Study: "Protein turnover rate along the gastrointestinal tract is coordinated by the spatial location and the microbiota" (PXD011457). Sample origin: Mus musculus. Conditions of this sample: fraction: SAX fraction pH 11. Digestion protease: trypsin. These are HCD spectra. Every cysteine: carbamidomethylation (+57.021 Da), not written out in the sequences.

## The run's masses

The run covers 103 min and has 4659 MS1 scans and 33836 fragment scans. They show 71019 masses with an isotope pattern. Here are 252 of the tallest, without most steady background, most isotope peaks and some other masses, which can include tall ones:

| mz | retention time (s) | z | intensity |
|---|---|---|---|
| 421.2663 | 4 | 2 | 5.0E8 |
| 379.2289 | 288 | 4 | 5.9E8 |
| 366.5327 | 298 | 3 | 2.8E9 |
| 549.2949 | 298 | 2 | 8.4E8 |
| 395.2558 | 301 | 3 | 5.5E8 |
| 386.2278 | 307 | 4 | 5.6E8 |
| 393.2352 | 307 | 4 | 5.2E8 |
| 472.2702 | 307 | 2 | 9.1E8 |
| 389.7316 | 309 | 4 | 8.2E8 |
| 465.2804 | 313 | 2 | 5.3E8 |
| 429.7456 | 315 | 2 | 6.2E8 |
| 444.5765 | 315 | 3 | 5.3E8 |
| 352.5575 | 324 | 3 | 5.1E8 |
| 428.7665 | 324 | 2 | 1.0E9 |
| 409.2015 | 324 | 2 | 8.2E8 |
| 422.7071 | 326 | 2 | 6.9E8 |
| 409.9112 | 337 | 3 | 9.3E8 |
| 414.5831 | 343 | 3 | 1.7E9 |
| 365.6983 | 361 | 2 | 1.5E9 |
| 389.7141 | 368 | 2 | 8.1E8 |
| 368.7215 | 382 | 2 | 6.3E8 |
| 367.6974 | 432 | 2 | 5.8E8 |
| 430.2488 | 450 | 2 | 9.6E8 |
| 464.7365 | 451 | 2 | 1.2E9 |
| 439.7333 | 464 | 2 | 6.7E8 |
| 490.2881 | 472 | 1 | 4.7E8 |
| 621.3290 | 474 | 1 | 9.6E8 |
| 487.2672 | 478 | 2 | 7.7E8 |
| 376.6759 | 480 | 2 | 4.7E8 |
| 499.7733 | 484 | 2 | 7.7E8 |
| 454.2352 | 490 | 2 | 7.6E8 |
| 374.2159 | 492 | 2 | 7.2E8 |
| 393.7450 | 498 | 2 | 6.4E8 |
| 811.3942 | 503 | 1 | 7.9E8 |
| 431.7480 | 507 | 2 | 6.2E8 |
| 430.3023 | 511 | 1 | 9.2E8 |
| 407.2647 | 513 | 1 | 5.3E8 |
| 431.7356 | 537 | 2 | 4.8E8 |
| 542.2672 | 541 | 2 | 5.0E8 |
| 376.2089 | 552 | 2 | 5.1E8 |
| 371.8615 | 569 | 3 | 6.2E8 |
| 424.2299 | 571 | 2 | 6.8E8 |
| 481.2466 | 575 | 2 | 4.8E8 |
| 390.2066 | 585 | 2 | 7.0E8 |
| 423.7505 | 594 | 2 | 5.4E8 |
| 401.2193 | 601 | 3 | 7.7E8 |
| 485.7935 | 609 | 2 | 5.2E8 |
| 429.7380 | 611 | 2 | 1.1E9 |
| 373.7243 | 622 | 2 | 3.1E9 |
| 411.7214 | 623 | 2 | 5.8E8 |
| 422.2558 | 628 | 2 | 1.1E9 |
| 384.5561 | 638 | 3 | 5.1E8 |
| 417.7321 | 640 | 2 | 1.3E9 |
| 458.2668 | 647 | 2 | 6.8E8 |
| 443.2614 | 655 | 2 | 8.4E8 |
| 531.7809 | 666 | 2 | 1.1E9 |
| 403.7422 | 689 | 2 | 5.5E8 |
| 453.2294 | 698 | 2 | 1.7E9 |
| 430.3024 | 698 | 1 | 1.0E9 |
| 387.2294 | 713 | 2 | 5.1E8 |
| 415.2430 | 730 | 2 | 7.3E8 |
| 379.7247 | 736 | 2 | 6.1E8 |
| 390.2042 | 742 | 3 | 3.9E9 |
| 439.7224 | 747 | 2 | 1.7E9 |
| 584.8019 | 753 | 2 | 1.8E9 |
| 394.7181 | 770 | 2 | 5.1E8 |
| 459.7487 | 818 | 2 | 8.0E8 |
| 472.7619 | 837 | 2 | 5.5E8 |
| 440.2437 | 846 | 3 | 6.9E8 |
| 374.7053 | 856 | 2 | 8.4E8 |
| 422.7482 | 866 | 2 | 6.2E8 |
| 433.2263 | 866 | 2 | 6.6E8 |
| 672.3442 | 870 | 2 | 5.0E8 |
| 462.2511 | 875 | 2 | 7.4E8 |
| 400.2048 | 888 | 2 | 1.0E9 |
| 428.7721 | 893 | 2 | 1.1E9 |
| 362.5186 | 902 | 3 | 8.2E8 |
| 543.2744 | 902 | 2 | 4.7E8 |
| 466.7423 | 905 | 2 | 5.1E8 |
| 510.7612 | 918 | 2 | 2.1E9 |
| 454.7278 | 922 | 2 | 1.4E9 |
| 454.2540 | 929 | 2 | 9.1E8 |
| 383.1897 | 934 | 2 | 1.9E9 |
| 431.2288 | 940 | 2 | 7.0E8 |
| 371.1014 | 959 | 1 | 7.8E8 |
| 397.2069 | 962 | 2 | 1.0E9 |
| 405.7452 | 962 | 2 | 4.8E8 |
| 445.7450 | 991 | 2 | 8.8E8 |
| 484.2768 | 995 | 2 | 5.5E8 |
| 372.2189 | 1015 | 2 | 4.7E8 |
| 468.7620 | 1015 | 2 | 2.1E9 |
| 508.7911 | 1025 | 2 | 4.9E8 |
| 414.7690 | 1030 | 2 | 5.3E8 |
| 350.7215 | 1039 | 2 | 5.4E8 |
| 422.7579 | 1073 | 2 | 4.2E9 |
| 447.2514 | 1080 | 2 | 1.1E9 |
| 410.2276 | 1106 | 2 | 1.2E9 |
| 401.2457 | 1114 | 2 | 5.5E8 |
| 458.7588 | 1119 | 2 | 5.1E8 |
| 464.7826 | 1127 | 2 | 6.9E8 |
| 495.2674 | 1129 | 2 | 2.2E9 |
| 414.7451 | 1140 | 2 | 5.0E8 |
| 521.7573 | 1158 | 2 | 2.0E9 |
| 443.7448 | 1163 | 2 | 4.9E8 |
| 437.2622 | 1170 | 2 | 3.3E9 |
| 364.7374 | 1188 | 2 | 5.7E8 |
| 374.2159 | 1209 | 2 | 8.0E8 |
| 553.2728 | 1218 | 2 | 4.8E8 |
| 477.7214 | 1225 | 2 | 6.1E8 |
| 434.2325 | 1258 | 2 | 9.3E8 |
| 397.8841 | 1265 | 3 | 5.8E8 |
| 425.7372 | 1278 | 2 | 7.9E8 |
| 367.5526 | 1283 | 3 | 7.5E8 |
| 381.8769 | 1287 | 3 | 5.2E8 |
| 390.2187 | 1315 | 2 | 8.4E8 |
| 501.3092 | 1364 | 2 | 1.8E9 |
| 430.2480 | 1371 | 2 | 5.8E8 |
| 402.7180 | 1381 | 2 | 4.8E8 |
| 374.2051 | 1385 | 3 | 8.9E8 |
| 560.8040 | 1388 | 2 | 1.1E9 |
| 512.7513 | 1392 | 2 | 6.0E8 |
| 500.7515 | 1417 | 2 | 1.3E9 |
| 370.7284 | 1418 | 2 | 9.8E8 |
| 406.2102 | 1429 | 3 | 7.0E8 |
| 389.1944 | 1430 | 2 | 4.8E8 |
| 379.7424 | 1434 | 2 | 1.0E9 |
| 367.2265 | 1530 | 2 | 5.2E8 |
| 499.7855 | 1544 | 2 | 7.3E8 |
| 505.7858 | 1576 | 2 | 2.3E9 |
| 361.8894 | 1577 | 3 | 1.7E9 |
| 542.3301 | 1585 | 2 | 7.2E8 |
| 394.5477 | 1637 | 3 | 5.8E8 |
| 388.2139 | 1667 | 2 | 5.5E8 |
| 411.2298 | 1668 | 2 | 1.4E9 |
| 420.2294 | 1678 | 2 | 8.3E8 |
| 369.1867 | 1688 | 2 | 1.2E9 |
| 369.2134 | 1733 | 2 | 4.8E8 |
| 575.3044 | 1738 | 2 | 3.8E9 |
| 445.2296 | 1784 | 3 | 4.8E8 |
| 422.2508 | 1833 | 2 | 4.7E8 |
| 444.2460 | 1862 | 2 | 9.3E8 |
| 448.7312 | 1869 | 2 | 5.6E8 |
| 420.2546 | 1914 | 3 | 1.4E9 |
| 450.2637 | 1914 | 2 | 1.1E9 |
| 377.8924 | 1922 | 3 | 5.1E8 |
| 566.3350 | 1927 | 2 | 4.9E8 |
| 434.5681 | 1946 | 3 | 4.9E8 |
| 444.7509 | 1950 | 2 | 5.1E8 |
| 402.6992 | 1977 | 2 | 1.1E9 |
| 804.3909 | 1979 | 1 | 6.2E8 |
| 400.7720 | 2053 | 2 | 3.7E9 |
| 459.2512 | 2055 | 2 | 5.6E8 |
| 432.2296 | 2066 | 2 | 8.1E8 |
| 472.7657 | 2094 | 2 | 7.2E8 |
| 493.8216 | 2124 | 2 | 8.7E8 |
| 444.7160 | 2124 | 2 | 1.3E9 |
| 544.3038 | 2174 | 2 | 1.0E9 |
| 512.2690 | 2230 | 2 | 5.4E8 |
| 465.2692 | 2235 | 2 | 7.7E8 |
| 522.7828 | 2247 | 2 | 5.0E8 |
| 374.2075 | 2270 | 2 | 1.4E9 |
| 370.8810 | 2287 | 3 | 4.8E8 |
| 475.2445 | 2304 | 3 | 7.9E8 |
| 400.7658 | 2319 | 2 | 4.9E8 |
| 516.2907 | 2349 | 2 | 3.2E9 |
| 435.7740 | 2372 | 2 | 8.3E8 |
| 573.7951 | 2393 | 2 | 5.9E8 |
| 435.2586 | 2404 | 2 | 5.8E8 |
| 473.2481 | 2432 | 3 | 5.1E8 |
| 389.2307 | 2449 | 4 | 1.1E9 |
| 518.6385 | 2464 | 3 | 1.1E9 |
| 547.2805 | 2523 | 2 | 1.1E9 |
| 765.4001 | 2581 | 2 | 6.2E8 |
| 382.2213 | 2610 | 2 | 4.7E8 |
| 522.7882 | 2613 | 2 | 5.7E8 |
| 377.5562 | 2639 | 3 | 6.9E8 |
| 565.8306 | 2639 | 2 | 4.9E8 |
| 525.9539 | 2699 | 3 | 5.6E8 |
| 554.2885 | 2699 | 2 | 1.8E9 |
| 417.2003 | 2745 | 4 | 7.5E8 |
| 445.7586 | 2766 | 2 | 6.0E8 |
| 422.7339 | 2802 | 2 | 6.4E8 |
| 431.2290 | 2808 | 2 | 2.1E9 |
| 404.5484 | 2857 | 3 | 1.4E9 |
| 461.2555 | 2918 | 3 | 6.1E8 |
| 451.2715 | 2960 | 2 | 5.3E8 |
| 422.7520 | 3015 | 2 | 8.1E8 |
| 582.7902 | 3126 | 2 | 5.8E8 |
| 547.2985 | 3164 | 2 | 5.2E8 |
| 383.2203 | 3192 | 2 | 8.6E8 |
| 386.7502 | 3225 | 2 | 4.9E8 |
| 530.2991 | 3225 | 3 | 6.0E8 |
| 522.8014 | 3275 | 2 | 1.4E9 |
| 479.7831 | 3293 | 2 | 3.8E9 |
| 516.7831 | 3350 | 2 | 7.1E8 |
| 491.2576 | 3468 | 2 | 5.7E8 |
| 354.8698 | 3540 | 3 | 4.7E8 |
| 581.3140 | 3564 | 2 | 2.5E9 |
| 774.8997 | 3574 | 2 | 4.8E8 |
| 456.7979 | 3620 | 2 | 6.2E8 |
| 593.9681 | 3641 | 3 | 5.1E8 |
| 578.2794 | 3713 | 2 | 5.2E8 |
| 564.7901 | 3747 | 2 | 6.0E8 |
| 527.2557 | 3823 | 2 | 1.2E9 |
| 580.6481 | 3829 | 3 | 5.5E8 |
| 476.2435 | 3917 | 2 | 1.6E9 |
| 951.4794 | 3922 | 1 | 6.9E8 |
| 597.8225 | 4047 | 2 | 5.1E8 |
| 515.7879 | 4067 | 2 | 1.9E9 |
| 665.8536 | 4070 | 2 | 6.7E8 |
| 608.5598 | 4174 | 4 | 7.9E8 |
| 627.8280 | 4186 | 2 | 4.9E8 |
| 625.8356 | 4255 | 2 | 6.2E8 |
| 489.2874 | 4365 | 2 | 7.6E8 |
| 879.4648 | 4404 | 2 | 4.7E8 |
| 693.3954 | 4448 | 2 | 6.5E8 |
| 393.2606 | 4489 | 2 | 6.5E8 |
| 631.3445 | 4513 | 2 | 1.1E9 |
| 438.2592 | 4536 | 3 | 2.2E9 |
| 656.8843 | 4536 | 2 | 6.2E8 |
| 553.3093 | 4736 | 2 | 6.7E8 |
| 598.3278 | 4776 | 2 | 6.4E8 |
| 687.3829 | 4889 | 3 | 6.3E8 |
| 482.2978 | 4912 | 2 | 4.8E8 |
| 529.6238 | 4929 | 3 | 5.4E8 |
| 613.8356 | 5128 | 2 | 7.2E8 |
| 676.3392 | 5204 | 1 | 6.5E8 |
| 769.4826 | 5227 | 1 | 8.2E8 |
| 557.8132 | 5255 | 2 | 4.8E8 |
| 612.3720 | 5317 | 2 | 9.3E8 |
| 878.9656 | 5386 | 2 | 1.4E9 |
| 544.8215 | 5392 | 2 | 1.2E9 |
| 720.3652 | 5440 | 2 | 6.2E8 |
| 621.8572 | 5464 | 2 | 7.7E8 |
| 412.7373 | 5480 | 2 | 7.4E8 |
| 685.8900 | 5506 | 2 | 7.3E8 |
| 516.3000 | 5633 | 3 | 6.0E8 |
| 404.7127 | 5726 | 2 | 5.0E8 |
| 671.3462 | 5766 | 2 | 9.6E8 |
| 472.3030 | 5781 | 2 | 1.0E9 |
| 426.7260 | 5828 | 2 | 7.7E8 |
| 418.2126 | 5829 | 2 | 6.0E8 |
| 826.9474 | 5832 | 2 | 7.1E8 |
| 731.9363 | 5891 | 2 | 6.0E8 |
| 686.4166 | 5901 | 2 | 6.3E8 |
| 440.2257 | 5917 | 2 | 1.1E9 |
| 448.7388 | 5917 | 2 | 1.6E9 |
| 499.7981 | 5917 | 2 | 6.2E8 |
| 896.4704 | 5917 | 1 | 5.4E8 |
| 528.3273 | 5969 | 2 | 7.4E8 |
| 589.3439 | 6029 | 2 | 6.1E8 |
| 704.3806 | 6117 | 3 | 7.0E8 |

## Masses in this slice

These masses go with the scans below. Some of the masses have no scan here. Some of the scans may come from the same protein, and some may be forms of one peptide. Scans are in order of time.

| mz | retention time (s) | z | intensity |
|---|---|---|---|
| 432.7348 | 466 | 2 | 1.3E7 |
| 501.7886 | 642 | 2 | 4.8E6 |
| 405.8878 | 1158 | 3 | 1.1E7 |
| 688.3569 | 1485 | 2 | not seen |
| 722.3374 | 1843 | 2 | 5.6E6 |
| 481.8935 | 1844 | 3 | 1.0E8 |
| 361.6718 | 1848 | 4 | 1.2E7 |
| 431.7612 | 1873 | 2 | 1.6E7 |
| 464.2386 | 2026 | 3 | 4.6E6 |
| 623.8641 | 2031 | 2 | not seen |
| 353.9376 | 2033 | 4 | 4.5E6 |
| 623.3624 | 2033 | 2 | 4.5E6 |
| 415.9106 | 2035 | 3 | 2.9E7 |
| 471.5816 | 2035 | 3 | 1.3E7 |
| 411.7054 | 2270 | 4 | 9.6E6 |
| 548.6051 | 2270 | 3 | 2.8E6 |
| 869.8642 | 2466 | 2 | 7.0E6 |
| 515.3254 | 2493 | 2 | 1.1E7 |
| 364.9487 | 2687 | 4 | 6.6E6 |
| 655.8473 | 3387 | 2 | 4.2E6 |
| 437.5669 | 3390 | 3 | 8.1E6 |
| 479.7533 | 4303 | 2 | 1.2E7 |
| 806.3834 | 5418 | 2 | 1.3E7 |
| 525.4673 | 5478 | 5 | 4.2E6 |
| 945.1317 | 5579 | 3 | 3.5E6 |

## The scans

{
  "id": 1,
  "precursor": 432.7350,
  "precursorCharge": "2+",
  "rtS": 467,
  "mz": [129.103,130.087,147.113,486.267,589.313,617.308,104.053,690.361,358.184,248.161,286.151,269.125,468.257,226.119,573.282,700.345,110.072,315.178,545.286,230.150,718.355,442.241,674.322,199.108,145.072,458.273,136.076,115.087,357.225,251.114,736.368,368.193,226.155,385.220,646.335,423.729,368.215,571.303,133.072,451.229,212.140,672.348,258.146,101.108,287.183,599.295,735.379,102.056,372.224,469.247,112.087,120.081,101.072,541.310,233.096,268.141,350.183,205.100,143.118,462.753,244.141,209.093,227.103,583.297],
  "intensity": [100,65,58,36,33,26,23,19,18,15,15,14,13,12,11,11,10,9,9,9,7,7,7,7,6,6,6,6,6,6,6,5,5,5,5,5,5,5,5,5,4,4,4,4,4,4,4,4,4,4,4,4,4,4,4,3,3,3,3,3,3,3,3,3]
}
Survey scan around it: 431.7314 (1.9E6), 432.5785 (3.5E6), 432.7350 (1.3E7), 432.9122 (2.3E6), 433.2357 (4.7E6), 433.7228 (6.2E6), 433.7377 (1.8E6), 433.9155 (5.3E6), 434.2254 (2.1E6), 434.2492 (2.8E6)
Rank 1: ERVTMTK (almost certain, 99%)
Fragment ions: 147.113 = y1 | 248.161 = y2 | 368.215 = y6 2+ | 286.151 = b2 | 385.220 = b3 | 486.267 = b4 | 617.308 = b5 | 718.355 = b6 | 129.103 = y1-H2O | 130.087 = y1-NH3 | 230.150 = y2-H2O | 268.141 = b2-H2O | 269.125 = b2-NH3 | 368.193 = b3-NH3 | 468.257 = b4-H2O | 599.295 = b5-H2O | 700.345 = b6-H2O | 102.056 = a1 | 357.225 = a3 | 458.273 = a4 | 589.313 = a5 | 690.361 = a6 | 423.729 = parent-H2O 2+ | 205.100 = int(TM-CO) | 233.096 = int(TM) | 101.108 = K immonium | 104.053 = M immonium | 112.087 = R-NH3 immonium

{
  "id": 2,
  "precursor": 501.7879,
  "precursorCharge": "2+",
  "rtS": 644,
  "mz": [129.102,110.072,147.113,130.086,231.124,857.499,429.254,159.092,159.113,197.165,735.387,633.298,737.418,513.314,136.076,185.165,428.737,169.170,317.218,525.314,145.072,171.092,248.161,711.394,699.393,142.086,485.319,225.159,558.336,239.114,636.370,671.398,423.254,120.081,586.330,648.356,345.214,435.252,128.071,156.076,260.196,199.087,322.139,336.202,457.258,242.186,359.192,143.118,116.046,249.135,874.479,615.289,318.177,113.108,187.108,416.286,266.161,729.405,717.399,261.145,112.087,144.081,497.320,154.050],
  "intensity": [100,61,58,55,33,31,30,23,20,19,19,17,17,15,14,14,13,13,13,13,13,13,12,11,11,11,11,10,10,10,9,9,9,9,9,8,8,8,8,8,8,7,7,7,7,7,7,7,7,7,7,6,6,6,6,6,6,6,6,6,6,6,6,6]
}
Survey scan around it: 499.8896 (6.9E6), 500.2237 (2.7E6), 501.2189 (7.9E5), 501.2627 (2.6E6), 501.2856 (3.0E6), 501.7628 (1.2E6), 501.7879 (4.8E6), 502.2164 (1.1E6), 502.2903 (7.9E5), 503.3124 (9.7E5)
Rank 1: KHTGYVGLK (highly likely, 90%)
Fragment ions: 147.113 = y1 | 260.196 = y2 | 317.218 = y3 | 416.286 = y4 | 636.370 = y6 | 737.418 = y7 | 874.479 = y8 | 266.161 = b2 | 428.737 = b8 2+ | 129.102 = y1-H2O | 130.086 = y1-NH3 | 242.186 = y2-H2O | 249.135 = b2-NH3 | 322.139 = int(TGY) | 110.072 = H immonium | 136.076 = Y immonium

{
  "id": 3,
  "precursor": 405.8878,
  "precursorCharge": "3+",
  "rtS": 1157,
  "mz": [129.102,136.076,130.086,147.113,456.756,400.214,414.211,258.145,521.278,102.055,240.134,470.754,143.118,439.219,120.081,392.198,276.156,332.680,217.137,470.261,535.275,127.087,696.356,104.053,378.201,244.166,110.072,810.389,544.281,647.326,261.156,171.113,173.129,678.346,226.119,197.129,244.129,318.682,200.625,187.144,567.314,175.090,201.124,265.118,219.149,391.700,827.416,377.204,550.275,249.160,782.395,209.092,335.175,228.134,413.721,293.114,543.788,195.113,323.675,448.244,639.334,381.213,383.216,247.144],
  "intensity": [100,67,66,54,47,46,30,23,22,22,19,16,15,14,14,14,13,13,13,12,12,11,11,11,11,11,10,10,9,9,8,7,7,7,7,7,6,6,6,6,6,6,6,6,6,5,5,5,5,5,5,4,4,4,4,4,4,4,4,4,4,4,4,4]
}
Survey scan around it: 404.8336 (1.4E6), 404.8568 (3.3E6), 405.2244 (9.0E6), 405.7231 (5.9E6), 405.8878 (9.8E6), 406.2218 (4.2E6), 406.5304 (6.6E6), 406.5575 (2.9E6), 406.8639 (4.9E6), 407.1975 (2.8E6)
Rank 1: RSRYTYLEK (almost certain, 99%)
Fragment ions: 147.113 = y1 | 276.156 = y2 | 200.625 = b3 2+ | 332.680 = b5 2+ | 827.416 = b6 | 414.211 = b6 2+ | 470.754 = b7 2+ | 535.275 = b8 2+ | 129.102 = y1-H2O | 130.086 = y1-NH3 | 258.145 = y2-H2O | 383.216 = b3-NH3 | 647.326 = b5-NH3 | 323.675 = b5-H2O 2+ | 810.389 = b6-NH3 | 400.214 = parent-NH3 3+ | 265.118 = int(YT) | 378.201 = int(TYL) | 102.055 = E immonium | 136.076 = Y immonium

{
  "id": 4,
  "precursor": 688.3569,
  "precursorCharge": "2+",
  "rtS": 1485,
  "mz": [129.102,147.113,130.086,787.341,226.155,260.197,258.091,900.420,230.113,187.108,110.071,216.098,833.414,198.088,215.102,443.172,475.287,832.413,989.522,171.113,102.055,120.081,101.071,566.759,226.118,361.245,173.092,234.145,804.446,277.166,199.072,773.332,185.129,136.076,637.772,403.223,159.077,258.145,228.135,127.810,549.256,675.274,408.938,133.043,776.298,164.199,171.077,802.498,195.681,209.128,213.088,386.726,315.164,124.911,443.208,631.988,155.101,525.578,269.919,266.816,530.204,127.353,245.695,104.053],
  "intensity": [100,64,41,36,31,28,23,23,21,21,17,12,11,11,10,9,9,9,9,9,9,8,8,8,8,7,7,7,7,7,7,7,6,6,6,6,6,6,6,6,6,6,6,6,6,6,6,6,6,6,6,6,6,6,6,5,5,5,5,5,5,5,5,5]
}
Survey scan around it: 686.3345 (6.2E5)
Rank 1: KPCGQSEINTLK picked at isotope +1 (almost certain, 99%)
Fragment ions: 147.113 = y1 | 260.197 = y2 | 361.245 = y3 | 475.287 = y4 | 804.446 = y7 | 989.522 = y9 | 226.155 = b2 | 443.208 = b4 | 787.341 = b7 | 900.420 = b8 | 129.102 = y1-H2O | 130.086 = y1-NH3 | 209.128 = b2-NH3 | 549.256 = b10-H2O 2+ | 443.172 = int(PCGQ) | 530.204 = int(PCGQS) | 101.071 = Q immonium | 102.055 = E immonium | 133.043 = C(cam) immonium

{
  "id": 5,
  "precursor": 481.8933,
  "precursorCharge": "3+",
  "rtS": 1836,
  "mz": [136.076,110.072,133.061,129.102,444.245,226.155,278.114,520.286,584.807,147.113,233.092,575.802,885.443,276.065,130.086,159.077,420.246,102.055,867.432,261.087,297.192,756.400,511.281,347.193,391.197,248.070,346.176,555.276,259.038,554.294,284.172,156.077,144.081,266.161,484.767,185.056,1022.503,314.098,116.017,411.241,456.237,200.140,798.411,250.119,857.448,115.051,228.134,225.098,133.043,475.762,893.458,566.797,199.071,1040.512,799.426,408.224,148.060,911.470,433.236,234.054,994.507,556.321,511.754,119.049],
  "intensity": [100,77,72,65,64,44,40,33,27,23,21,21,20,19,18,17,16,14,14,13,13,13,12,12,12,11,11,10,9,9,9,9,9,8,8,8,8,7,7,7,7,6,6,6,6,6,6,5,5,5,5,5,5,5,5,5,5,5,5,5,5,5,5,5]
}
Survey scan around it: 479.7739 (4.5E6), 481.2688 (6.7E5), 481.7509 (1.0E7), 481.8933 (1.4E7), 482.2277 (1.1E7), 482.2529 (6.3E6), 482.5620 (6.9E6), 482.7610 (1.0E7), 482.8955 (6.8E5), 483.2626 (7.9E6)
Rank 1: DCEAEVRAAASHK (almost certain, 99%)
Fragment ions: 147.113 = y1 | 284.172 = y2 | 420.246 = y8 2+ | 484.767 = y9 2+ | 520.286 = y10 2+ | 347.193 = y10 3+ | 584.807 = y11 2+ | 276.065 = b2 | 129.102 = y1-H2O | 130.086 = y1-NH3 | 266.161 = y2-H2O | 411.241 = y8-H2O 2+ | 475.762 = y9-H2O 2+ | 511.281 = y10-H2O 2+ | 575.802 = y11-H2O 2+ | 248.070 = a2 | 102.055 = E immonium | 110.072 = H immonium | 133.043 = C(cam) immonium

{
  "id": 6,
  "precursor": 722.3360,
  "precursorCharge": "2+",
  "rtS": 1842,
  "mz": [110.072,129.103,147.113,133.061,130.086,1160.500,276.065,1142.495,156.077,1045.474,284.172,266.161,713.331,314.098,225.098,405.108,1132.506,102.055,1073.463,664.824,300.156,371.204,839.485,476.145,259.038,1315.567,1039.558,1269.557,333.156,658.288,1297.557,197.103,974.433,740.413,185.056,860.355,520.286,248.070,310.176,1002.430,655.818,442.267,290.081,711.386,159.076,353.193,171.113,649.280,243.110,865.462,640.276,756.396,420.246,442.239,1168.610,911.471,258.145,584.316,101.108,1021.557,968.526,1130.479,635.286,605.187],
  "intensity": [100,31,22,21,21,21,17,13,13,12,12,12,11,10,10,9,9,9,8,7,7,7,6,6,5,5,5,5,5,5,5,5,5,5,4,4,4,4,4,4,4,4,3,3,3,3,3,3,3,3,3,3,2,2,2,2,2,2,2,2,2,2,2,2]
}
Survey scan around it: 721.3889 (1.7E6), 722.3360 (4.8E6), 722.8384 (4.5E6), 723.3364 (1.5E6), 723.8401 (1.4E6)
Same neutral mass as scan 5, in a different charge state and at about the same time. Shared peaks include that scan's b2, y1, y2, y8 2+ and y10 2+.
Rank 1: DCEAEVRAAASHK (almost certain, 99%)
Fragment ions: 147.113 = y1 | 284.172 = y2 | 371.204 = y3 | 442.239 = y4 | 584.316 = y6 | 740.413 = y7 | 839.485 = y8 | 420.246 = y8 2+ | 968.526 = y9 | 1039.558 = y10 | 520.286 = y10 2+ | 1168.610 = y11 | 664.824 = y12 2+ | 276.065 = b2 | 405.108 = b3 | 476.145 = b4 | 605.187 = b5 | 860.355 = b7 | 1002.430 = b9 | 1073.463 = b10 | 1160.500 = b11 | 1297.557 = b12 | 649.280 = b12 2+ | 129.103 = y1-H2O | 130.086 = y1-NH3 | 266.161 = y2-H2O | 353.193 = y3-H2O | 1021.557 = y10-H2O | 655.818 = y12-H2O 2+ | 1142.495 = b11-H2O | 640.276 = b12-H2O 2+ | 248.070 = a2 | 974.433 = a9 | 1045.474 = a10 | 1132.506 = a11 | 1269.557 = a12 | 713.331 = parent-H2O 2+ | 159.076 = int(AS) | 197.103 = int(SH-CO) | 225.098 = int(SH) | 290.081 = int(CE) | 300.156 = int(AEV) | 101.108 = K immonium | 102.055 = E immonium | 110.072 = H immonium

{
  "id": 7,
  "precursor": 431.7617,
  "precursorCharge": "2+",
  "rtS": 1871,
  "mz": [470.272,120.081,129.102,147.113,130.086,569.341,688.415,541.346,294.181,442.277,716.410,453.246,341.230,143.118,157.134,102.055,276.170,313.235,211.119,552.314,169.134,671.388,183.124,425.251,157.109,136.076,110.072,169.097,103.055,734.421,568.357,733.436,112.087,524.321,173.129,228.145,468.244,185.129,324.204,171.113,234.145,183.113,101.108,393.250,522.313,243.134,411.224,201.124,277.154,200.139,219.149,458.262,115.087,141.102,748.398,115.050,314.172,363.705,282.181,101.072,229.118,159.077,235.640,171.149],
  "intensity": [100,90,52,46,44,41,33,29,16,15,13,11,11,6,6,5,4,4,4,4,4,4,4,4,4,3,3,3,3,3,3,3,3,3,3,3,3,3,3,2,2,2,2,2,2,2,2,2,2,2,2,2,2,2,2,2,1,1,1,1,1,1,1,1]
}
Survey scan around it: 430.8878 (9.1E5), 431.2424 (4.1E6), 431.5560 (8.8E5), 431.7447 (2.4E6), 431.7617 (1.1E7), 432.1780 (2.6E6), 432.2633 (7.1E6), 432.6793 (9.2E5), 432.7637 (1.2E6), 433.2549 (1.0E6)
Rank 1: RALEVFK (almost certain, 98%)
Fragment ions: 147.113 = y1 | 294.181 = y2 | 393.250 = y3 | 228.145 = b2 | 341.230 = b3 | 470.272 = b4 | 235.640 = b4 2+ | 569.341 = b5 | 716.410 = b6 | 129.102 = y1-H2O | 130.086 = y1-NH3 | 277.154 = y2-NH3 | 211.119 = b2-NH3 | 324.204 = b3-NH3 | 453.246 = b4-NH3 | 552.314 = b5-NH3 | 276.170 = b5-H2O 2+ | 313.235 = a3 | 442.277 = a4 | 541.346 = a5 | 688.415 = a6 | 157.134 = int(AL-CO) | 185.129 = int(AL) | 201.124 = int(EV-CO) | 229.118 = int(EV) | 243.134 = int(LE) | 314.172 = int(ALE) | 101.108 = K immonium | 102.055 = E immonium | 112.087 = R-NH3 immonium | 120.081 = F immonium

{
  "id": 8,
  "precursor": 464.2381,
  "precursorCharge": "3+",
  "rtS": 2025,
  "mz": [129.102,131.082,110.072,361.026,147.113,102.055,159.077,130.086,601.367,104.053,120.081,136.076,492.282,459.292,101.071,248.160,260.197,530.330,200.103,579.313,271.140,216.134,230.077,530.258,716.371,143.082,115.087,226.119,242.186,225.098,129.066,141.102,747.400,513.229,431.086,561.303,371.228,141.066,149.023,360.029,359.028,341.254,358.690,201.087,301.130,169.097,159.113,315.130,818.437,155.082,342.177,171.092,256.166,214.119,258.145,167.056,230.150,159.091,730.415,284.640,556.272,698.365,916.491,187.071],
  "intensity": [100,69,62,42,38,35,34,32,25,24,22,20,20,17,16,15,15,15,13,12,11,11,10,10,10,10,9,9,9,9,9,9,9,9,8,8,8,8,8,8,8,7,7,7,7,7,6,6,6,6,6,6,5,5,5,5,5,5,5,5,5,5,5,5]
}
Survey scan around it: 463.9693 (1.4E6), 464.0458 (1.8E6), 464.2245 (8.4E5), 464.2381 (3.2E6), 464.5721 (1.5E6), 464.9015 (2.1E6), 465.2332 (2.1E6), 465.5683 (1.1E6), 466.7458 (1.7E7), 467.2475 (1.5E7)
Rank 1: SKAENMEAAAQLK (almost certain, 99%)
Fragment ions: 147.113 = y1 | 260.197 = y2 | 459.292 = y4 | 230.150 = y4 2+ | 530.330 = y5 | 601.367 = y6 | 730.415 = y7 | 216.134 = b2 | 530.258 = b5 | 129.102 = y1-H2O | 130.086 = y1-NH3 | 242.186 = y2-H2O | 371.228 = y3-NH3 | 513.229 = b5-NH3 | 214.119 = int(AAA) | 271.140 = int(AAQ) | 315.130 = int(AEN) | 342.177 = int(AAAQ) | 101.071 = Q immonium | 102.055 = E immonium | 104.053 = M immonium
Looks chimeric with: SANDSTVHSPFTK (3+, m/z 464.23): 159.077 = b2 | 248.160 = y2 | 492.282 = y4 | 579.313 = y5 | 716.371 = y6 | 916.491 = y8

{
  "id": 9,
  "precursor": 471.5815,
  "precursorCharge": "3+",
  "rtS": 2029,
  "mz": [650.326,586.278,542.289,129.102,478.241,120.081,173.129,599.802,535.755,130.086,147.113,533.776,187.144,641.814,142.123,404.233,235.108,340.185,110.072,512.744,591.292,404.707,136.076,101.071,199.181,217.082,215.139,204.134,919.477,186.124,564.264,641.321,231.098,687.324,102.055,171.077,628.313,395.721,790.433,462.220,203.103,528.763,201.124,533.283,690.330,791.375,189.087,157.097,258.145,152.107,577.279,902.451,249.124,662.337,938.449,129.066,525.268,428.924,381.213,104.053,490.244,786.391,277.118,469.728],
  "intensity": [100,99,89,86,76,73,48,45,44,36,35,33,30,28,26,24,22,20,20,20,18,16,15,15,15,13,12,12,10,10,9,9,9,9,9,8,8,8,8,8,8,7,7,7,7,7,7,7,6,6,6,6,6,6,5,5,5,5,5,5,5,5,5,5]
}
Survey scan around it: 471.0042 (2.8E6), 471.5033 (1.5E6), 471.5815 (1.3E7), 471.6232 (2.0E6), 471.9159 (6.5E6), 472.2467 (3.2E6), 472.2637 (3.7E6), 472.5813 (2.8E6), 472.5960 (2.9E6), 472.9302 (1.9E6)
Rank 1: ITDFENRRSFK (almost certain, 99%)
Fragment ions: 147.113 = y1 | 381.213 = y3 | 404.233 = y6 2+ | 542.289 = y8 2+ | 599.802 = y9 2+ | 650.326 = y10 2+ | 215.139 = b2 | 129.102 = y1-H2O | 130.086 = y1-NH3 | 790.433 = y6-NH3 | 395.721 = y6-NH3 2+ | 919.477 = y7-NH3 | 533.283 = y8-H2O 2+ | 533.776 = y8-NH3 2+ | 591.292 = y9-NH3 2+ | 641.321 = y10-H2O 2+ | 641.814 = y10-NH3 2+ | 187.144 = a2 | 189.087 = int(TD-CO) | 217.082 = int(TD) | 235.108 = int(SF) | 249.124 = int(FE-CO) | 277.118 = int(FE) | 102.055 = E immonium | 120.081 = F immonium

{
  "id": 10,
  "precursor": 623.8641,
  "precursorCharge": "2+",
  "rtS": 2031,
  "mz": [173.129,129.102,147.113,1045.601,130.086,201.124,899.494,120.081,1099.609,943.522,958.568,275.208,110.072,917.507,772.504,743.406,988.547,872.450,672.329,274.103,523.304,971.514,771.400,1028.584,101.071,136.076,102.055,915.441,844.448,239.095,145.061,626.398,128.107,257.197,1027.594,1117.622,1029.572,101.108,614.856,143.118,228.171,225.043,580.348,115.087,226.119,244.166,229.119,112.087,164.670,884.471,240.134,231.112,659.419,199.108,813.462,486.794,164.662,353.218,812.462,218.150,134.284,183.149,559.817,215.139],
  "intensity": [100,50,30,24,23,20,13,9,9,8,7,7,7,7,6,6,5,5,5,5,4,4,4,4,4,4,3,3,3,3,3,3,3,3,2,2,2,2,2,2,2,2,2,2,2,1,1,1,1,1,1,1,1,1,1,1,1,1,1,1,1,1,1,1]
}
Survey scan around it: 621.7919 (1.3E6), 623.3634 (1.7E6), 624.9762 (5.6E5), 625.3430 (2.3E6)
Rank 1: SLSGELREVKK picked at isotope +1 (almost certain, 99%)
Fragment ions: 147.113 = y1 | 275.208 = y2 | 659.419 = y5 | 772.504 = y6 | 958.568 = y8 | 1045.601 = y9 | 523.304 = y9 2+ | 201.124 = b2 | 743.406 = b7 | 872.450 = b8 | 971.514 = b9 | 1099.609 = b10 | 129.102 = y1-H2O | 130.086 = y1-NH3 | 257.197 = y2-H2O | 1027.594 = y9-H2O | 173.129 = a2 | 844.448 = a8 | 943.522 = a9 | 145.061 = int(SG) | 228.171 = int(VK) | 229.119 = int(EV) | 274.103 = int(SGE) | 101.108 = K immonium | 102.055 = E immonium | 112.087 = R-NH3 immonium

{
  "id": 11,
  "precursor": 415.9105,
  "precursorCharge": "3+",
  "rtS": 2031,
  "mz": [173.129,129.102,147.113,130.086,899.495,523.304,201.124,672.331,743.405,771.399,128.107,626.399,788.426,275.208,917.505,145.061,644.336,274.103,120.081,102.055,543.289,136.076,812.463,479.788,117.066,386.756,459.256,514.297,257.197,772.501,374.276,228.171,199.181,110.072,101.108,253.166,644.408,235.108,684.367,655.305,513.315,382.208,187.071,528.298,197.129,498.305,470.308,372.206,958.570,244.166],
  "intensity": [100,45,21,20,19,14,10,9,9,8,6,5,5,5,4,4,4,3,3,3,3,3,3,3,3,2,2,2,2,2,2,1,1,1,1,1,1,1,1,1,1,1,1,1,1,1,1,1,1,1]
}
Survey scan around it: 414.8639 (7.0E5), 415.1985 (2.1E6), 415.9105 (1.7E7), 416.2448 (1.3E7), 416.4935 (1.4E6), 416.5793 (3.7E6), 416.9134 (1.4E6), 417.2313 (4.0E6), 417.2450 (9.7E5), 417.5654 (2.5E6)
Rank 1: SLSGELREVKK (almost certain, 99%)
Fragment ions: 147.113 = y1 | 275.208 = y2 | 374.276 = y3 | 772.501 = y6 | 386.756 = y6 2+ | 958.570 = y8 | 479.788 = y8 2+ | 523.304 = y9 2+ | 201.124 = b2 | 743.405 = b7 | 372.206 = b7 2+ | 129.102 = y1-H2O | 130.086 = y1-NH3 | 257.197 = y2-H2O | 514.297 = y9-H2O 2+ | 173.129 = a2 | 117.066 = int(SG-CO) | 145.061 = int(SG) | 187.071 = int(GE) | 228.171 = int(VK) | 274.103 = int(SGE) | 498.305 = int(LREV) | 513.315 = int(REVK) | 101.108 = K immonium | 102.055 = E immonium

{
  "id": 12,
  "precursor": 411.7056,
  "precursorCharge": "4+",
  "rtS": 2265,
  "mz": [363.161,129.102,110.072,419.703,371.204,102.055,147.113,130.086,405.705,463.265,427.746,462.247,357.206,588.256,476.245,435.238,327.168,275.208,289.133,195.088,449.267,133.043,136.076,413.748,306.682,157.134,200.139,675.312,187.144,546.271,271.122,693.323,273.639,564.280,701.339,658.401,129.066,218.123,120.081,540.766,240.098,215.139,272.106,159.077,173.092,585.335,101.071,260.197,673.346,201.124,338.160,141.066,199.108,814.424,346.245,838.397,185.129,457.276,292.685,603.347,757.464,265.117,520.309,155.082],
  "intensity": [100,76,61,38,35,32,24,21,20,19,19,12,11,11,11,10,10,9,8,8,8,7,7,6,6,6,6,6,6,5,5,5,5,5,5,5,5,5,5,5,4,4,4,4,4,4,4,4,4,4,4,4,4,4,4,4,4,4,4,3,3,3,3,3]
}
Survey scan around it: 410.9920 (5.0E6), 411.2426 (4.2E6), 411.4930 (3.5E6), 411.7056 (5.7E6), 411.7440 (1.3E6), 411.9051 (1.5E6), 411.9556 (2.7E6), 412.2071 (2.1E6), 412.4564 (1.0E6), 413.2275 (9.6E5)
Rank 1: HGCVRDLLEECKK (almost certain, 99%)
Fragment ions: 147.113 = y1 | 275.208 = y2 | 435.238 = y3 | 218.123 = y3 2+ | 564.280 = y4 | 693.323 = y5 | 195.088 = b2 | 363.161 = b6 2+ | 838.397 = b7 | 419.703 = b7 2+ | 476.245 = b8 2+ | 540.766 = b9 2+ | 129.102 = y1-H2O | 130.086 = y1-NH3 | 546.271 = y4-H2O | 273.639 = y4-H2O 2+ | 675.312 = y5-H2O | 338.160 = y5-H2O 2+ | 289.133 = int(CK) | 371.204 = int(VRD) | 102.055 = E immonium | 110.072 = H immonium | 133.043 = C(cam) immonium

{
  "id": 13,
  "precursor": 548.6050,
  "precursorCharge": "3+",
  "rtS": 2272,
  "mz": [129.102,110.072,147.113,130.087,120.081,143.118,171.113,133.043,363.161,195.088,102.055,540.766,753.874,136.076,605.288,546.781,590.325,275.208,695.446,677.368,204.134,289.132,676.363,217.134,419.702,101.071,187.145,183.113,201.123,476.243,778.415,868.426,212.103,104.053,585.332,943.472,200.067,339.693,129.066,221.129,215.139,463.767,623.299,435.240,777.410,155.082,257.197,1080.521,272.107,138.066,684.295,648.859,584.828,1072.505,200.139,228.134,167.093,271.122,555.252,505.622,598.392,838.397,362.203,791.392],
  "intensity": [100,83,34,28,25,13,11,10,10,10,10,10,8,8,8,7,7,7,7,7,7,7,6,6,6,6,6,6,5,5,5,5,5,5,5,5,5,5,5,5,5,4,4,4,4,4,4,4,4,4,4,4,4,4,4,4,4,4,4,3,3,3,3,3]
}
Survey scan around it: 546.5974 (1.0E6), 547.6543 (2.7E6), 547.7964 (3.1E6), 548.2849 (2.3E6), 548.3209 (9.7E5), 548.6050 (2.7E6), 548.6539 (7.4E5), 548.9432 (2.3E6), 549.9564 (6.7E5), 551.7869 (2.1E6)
The same neutral mass as scan 12, at another charge and at about the same time. The peaks in common include that scan's b6 2+, b7, b7 2+, b8 2+, b9 2+, y1, y2 and y3.
Rank 1: HGCVRDLLEECKK (almost certain, 99%)
Fragment ions: 147.113 = y1 | 275.208 = y2 | 435.240 = y3 | 753.874 = y12 2+ | 195.088 = b2 | 363.161 = b6 2+ | 838.397 = b7 | 419.702 = b7 2+ | 476.243 = b8 2+ | 1080.521 = b9 | 540.766 = b9 2+ | 605.288 = b10 2+ | 129.102 = y1-H2O | 130.087 = y1-NH3 | 257.197 = y2-H2O | 167.093 = a2 | 102.055 = E immonium | 110.072 = H immonium | 133.043 = C(cam) immonium

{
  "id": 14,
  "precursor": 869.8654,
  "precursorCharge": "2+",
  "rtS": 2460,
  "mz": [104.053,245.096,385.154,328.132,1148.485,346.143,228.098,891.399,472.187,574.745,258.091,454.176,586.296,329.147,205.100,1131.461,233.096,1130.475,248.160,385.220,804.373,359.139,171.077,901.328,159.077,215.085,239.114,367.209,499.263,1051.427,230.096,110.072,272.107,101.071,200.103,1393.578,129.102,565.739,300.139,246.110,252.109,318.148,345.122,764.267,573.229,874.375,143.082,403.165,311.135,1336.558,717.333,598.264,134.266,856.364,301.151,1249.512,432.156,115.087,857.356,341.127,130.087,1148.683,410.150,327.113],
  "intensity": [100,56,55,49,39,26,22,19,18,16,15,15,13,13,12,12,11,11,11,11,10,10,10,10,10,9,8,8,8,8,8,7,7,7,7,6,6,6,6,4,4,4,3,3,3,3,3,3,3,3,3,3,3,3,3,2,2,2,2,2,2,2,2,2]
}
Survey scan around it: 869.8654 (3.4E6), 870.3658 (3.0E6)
Rank 1: [Acetyl]-AMTGSTPCSSMSNHTK (almost certain, 99%)
Fragment ions: 248.160 = y2 | 385.220 = y3 | 499.263 = y4 | 586.296 = y5 | 717.333 = y6 | 804.373 = y7 | 891.399 = y8 | 1051.427 = y9 | 1148.485 = y10 | 574.745 = y10 2+ | 1336.558 = y12 | 1393.578 = y13 | 245.096 = b2 | 346.143 = b3 | 403.165 = b4 | 129.102 = y1-H2O | 130.087 = y1-NH3 | 367.209 = y3-H2O | 874.375 = y8-NH3 | 1130.475 = y10-H2O | 1131.461 = y10-NH3 | 565.739 = y10-H2O 2+ | 328.132 = b3-H2O | 385.154 = b4-H2O | 472.187 = b5-H2O | 573.229 = b6-H2O | 318.148 = a3 | 159.077 = int(TG) | 205.100 = int(MT-CO) | 215.085 = int(MT-H2O) | 228.098 = int(TGS-H2O) | 230.096 = int(PC-CO) | 233.096 = int(MT) | 239.114 = int(HT) | 246.110 = int(TGS) | 252.109 = int(NH) | 258.091 = int(PC) | 327.113 = int(PCS-H2O) | 341.127 = int(TPC-H2O) | 345.122 = int(PCS) | 359.139 = int(TPC) | 432.156 = int(PCSS) | 104.053 = M immonium | 110.072 = H immonium

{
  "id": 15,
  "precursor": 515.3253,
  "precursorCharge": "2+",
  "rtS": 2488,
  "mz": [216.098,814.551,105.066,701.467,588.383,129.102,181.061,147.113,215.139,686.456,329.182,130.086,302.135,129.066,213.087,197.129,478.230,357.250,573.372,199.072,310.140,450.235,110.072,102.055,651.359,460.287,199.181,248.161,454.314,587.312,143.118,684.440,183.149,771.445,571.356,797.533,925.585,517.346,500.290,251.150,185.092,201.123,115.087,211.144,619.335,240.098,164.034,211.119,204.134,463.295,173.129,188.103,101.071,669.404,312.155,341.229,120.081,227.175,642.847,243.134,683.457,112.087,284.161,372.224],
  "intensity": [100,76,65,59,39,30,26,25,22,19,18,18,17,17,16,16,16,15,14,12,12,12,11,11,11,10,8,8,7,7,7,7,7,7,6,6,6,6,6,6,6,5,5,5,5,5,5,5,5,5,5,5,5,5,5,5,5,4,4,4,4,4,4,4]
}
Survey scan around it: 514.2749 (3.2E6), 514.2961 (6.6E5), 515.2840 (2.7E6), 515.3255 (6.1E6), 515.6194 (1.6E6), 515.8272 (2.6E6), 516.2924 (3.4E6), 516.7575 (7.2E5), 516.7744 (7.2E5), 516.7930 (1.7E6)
Rank 1: SQLIARLTK (almost certain, 99%)
Fragment ions: 147.113 = y1 | 248.161 = y2 | 517.346 = y4 | 588.383 = y5 | 701.467 = y6 | 814.551 = y7 | 216.098 = b2 | 329.182 = b3 | 669.404 = b6 | 129.102 = y1-H2O | 130.086 = y1-NH3 | 571.356 = y5-NH3 | 683.457 = y6-H2O | 684.440 = y6-NH3 | 925.585 = y8-NH3 | 463.295 = y8-NH3 2+ | 199.072 = b2-NH3 | 312.155 = b3-NH3 | 188.103 = a2 | 197.129 = int(LT-H2O) | 199.181 = int(LI-CO) | 215.139 = int(LT) | 227.175 = int(LI) | 341.229 = int(IAR) | 454.314 = int(LIAR) | 101.071 = Q immonium | 112.087 = R-NH3 immonium

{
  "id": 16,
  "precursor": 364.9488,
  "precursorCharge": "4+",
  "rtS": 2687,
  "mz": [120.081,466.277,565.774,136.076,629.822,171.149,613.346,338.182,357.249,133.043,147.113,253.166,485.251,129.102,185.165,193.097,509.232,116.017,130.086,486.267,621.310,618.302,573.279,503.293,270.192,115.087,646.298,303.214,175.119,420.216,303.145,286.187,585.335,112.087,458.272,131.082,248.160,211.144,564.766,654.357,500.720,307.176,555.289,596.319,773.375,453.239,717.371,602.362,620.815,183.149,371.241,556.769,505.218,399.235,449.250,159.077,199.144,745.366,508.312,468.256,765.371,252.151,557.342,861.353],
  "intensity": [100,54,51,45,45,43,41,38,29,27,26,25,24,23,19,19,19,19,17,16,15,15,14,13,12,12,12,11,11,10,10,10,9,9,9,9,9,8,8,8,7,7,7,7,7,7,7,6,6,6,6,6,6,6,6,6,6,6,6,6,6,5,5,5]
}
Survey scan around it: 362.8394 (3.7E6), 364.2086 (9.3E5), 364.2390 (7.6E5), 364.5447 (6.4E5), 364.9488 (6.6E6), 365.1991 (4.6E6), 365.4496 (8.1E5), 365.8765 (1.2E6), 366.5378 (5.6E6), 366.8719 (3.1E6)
Rank 1: VVLRESCFYRK (almost certain, 99%)
Fragment ions: 147.113 = y1 | 303.214 = y2 | 466.277 = y3 | 613.346 = y4 | 307.176 = y4 2+ | 773.375 = y5 | 573.279 = y8 2+ | 629.822 = y9 2+ | 420.216 = y9 3+ | 453.239 = y10 3+ | 199.144 = b2 | 129.102 = y1-H2O | 130.086 = y1-NH3 | 286.187 = y2-NH3 | 449.250 = y3-NH3 | 596.319 = y4-NH3 | 564.766 = y8-NH3 2+ | 620.815 = y9-H2O 2+ | 621.310 = y9-NH3 2+ | 171.149 = a2 | 270.192 = int(LR) | 399.235 = int(LRE) | 486.267 = int(LRES) | 112.087 = R-NH3 immonium | 120.081 = F immonium | 133.043 = C(cam) immonium | 136.076 = Y immonium

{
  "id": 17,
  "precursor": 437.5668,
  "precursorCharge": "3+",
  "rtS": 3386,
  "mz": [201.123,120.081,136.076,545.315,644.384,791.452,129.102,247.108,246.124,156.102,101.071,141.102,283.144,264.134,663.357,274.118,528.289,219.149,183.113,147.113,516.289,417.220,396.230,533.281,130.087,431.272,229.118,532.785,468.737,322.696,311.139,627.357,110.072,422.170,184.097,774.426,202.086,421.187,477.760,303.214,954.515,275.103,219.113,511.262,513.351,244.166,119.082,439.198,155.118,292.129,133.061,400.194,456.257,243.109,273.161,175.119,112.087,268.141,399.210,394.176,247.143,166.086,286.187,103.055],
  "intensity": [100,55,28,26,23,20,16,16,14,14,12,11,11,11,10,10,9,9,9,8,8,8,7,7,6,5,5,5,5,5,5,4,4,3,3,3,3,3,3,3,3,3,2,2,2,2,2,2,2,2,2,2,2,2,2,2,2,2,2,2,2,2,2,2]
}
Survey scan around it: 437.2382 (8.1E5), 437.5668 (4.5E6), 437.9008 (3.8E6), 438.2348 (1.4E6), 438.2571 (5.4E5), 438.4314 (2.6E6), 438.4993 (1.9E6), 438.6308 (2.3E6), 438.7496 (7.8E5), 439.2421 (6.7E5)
Rank 1: DIQYFVNQRK (almost certain, 99%)
Fragment ions: 147.113 = y1 | 303.214 = y2 | 431.272 = y3 | 545.315 = y4 | 273.161 = y4 2+ | 644.384 = y5 | 322.696 = y5 2+ | 791.452 = y6 | 396.230 = y6 2+ | 954.515 = y7 | 477.760 = y7 2+ | 229.118 = b2 | 129.102 = y1-H2O | 130.087 = y1-NH3 | 286.187 = y2-NH3 | 528.289 = y4-NH3 | 627.357 = y5-NH3 | 774.426 = y6-NH3 | 533.281 = y8-NH3 2+ | 201.123 = a2 | 219.149 = int(FV-CO) | 243.109 = int(NQ) | 247.143 = int(FV) | 264.134 = int(QY-CO) | 283.144 = int(YF-CO) | 292.129 = int(QY) | 311.139 = int(YF) | 399.210 = int(NQR) | 439.198 = int(QYF) | 101.071 = Q immonium | 112.087 = R-NH3 immonium | 120.081 = F immonium | 136.076 = Y immonium

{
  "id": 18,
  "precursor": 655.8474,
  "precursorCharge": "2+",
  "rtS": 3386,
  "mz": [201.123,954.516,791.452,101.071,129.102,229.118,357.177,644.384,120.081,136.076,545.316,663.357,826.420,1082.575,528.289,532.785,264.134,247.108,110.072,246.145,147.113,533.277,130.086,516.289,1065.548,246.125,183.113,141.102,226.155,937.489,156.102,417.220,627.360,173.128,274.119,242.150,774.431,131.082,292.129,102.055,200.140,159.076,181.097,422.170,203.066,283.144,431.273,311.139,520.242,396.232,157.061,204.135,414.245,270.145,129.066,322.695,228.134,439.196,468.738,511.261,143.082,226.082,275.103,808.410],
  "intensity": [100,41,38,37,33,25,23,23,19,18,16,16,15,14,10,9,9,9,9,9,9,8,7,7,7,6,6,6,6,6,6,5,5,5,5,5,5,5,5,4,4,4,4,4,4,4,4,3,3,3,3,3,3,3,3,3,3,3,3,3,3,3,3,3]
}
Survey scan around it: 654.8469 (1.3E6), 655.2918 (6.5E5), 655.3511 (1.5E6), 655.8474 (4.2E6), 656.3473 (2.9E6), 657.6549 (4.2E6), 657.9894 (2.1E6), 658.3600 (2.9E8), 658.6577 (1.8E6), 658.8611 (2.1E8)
Same neutral mass as scan 17, in a different charge state and at about the same time. Recurring here: that scan's y1, y3, y4, y5, y5 2+, y6, y6 2+ and y7.
Rank 1: DIQYFVNQRK (almost certain, 99%)
Fragment ions: 147.113 = y1 | 431.273 = y3 | 545.316 = y4 | 644.384 = y5 | 322.695 = y5 2+ | 791.452 = y6 | 396.232 = y6 2+ | 954.516 = y7 | 1082.575 = y8 | 229.118 = b2 | 357.177 = b3 | 520.242 = b4 | 129.102 = y1-H2O | 130.086 = y1-NH3 | 414.245 = y3-NH3 | 528.289 = y4-NH3 | 627.360 = y5-NH3 | 774.431 = y6-NH3 | 937.489 = y7-NH3 | 1065.548 = y8-NH3 | 533.277 = y8-NH3 2+ | 201.123 = a2 | 242.150 = int(IQ) | 264.134 = int(QY-CO) | 283.144 = int(YF-CO) | 292.129 = int(QY) | 311.139 = int(YF) | 439.196 = int(QYF) | 101.071 = Q immonium | 120.081 = F immonium | 136.076 = Y immonium

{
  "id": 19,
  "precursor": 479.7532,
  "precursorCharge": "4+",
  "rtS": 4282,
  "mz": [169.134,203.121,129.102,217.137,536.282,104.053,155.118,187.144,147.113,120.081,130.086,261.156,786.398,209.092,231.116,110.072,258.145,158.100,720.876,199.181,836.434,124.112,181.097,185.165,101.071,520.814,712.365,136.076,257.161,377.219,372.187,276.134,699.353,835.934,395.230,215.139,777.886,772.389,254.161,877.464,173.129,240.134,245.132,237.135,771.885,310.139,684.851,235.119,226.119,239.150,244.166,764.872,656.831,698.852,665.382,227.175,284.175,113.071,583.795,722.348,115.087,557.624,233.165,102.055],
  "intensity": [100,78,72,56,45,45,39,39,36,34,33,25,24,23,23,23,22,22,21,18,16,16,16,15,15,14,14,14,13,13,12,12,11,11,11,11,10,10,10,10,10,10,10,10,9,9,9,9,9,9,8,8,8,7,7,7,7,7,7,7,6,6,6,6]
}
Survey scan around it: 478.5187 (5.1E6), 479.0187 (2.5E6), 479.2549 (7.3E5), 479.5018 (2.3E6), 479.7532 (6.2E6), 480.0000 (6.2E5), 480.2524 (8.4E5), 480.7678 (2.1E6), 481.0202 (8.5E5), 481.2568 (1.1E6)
Rank 1: IMVMPRFYPDRPHQK picked at isotope +1 (highly likely, 90%)
Fragment ions: 147.113 = y1 | 665.382 = y5 | 877.464 = y7 | 720.876 = y11 2+ | 786.398 = y12 2+ | 835.934 = y13 2+ | 557.624 = y13 3+ | 245.132 = b2 | 129.102 = y1-H2O | 130.086 = y1-NH3 | 257.161 = y2-H2O | 258.145 = y2-NH3 | 712.365 = y11-NH3 2+ | 777.886 = y12-NH3 2+ | 217.137 = a2 | 101.071 = Q immonium | 104.053 = M immonium | 110.072 = H immonium | 120.081 = F immonium | 136.076 = Y immonium | 836.434 = y13 2+ 13C

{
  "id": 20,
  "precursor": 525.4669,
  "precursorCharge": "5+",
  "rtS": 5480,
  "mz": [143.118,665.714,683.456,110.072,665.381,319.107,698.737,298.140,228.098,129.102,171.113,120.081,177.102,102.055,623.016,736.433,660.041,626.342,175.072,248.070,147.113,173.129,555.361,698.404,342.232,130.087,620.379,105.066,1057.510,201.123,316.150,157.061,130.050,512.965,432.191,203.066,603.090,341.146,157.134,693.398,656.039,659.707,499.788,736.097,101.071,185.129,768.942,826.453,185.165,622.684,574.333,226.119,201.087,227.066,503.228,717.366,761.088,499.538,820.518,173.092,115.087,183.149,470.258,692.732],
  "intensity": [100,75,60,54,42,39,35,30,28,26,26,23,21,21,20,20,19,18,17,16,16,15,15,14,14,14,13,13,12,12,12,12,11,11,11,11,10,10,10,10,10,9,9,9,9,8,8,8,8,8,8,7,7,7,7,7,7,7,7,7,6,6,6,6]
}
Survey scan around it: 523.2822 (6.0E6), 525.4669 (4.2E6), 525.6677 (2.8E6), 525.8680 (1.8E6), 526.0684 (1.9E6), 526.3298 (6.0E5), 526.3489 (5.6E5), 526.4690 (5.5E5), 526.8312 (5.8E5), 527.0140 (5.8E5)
Rank 1: SCALAEDPQDLRDGFQHPARLVK (highly likely, 90%)
Fragment ions: 147.113 = y1 | 683.456 = y6 | 342.232 = y6 2+ | 820.518 = y7 | 768.942 = y13 2+ | 512.965 = y13 3+ | 826.453 = y14 2+ | 626.342 = y16 3+ | 248.070 = b2 | 319.107 = b3 | 432.191 = b4 | 503.228 = b5 | 129.102 = y1-H2O | 130.087 = y1-NH3 | 341.146 = int(DPQ) | 101.071 = Q immonium | 102.055 = E immonium | 110.072 = H immonium | 120.081 = F immonium

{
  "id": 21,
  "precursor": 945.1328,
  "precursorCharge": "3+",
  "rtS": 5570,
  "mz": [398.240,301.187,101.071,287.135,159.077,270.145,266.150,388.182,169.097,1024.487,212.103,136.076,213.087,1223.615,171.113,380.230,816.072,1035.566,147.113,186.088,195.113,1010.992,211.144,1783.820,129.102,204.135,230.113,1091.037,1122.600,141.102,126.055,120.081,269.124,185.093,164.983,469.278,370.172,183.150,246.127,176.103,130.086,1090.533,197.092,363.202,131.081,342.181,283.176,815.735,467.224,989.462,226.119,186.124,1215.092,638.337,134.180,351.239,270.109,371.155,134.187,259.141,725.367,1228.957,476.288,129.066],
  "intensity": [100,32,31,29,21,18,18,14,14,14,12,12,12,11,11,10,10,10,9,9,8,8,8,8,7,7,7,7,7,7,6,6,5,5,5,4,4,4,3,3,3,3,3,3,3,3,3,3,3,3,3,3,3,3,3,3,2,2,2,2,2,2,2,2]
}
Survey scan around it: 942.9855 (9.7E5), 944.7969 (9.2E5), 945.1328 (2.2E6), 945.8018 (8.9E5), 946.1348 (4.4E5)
Rank 1: TGQTPPAPIMYENFYSPQRNAAPPGK picked at isotope +1 (highly likely, 90%)
Fragment ions: 147.113 = y1 | 204.135 = y2 | 301.187 = y3 | 398.240 = y4 | 469.278 = y5 | 1035.566 = y10 | 1122.600 = y11 | 1090.533 = y19 2+ | 159.077 = b2 | 287.135 = b3 | 388.182 = b4 | 129.102 = y1-H2O | 130.086 = y1-NH3 | 186.124 = y2-H2O | 283.176 = y3-H2O | 380.230 = y4-H2O | 269.124 = b3-H2O | 270.109 = b3-NH3 | 370.172 = b4-H2O | 371.155 = b4-NH3 | 467.224 = b5-H2O | 131.081 = a2 | 259.141 = a3 | 141.102 = int(PA-CO) | 169.097 = int(PA) | 183.150 = int(PI-CO) | 185.093 = int(SP) | 186.088 = int(GQ) | 195.113 = int(PP) | 211.144 = int(PI) | 212.103 = int(QT-H2O) | 226.119 = int(PQ) | 230.113 = int(QT) | 266.150 = int(PPA) | 363.202 = int(PPAP) | 476.288 = int(PPAPI) | 638.337 = int(PQRNAA) | 101.071 = Q immonium | 120.081 = F immonium | 136.076 = Y immonium | 1091.037 = y19 2+ 13C

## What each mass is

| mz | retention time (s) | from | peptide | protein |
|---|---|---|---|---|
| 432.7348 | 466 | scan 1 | ERVTMTK | Stk38 |
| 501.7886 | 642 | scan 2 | KHTGYVGLK | Usp7 |
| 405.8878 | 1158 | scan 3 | RSRYTYLEK | Usp7 |
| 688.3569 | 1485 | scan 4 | KPCGQSEINTLK picked at isotope +1 | Pstpip2 |
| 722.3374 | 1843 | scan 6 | DCEAEVRAAASHK | Ppp2r1a |
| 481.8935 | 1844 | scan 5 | DCEAEVRAAASHK | Ppp2r1a |
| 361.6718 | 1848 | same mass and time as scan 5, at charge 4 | DCEAEVRAAASHK | Ppp2r1a |
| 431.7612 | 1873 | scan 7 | RALEVFK | Pstpip2 |
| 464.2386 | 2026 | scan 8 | SKAENMEAAAQLK | Ahctf1 |
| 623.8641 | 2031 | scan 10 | SLSGELREVKK picked at isotope +1 | Ccar1 |
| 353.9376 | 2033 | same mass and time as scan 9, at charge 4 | ITDFENRRSFK | Usp7 |
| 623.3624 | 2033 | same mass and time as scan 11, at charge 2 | SLSGELREVKK | Ccar1 |
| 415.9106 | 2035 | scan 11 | SLSGELREVKK | Ccar1 |
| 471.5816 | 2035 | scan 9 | ITDFENRRSFK | Usp7 |
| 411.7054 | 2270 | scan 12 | HGCVRDLLEECKK | Usp7 |
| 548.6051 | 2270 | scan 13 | HGCVRDLLEECKK | Usp7 |
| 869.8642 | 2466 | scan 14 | [Acetyl]-AMTGSTPCSSMSNHTK | Stk38 |
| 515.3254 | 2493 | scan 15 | SQLIARLTK | Ccar1 |
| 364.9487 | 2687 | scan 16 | VVLRESCFYRK | Ccar1 |
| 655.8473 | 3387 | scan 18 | DIQYFVNQRK | Pstpip2 |
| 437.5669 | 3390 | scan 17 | DIQYFVNQRK | Pstpip2 |
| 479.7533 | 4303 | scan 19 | IMVMPRFYPDRPHQK picked at isotope +1 | Usp7 |
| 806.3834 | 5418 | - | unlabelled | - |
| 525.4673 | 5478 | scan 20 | SCALAEDPQDLRDGFQHPARLVK | Ccar1 |
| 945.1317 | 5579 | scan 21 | TGQTPPAPIMYENFYSPQRNAAPPGK picked at isotope +1 | Pstpip2 |

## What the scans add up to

- Scans 1 and 14: 2 peptides of Serine/threonine-protein kinase 38 (Stk38, Q91VJ4). These scans cover residues 2-24 of its 465 residues.
- Scans 2, 3, 9, 12, 13 and 19: 5 peptides of Ubiquitin carboxyl-terminal hydrolase 7 (Usp7, Q6A4J8). These scans cover residues 100-114, 210-218, 886-896, 916-928 and 1089-1097 of its 1103 residues.
- Scans 4, 7, 17, 18 and 21: 4 peptides of Proline-serine-threonine phosphatase-interacting protein 2 (Pstpip2, Q99M15). These scans cover residues 63-81 and 264-299 of its 334 residues.
- Scans 10, 11, 15, 16 and 20: 4 peptides of Cell division cycle and apoptosis regulator protein 1 (Ccar1, Q8CH18). These scans cover residues 461-483, 657-665, 964-974 and 1074-1084 of its 1146 residues.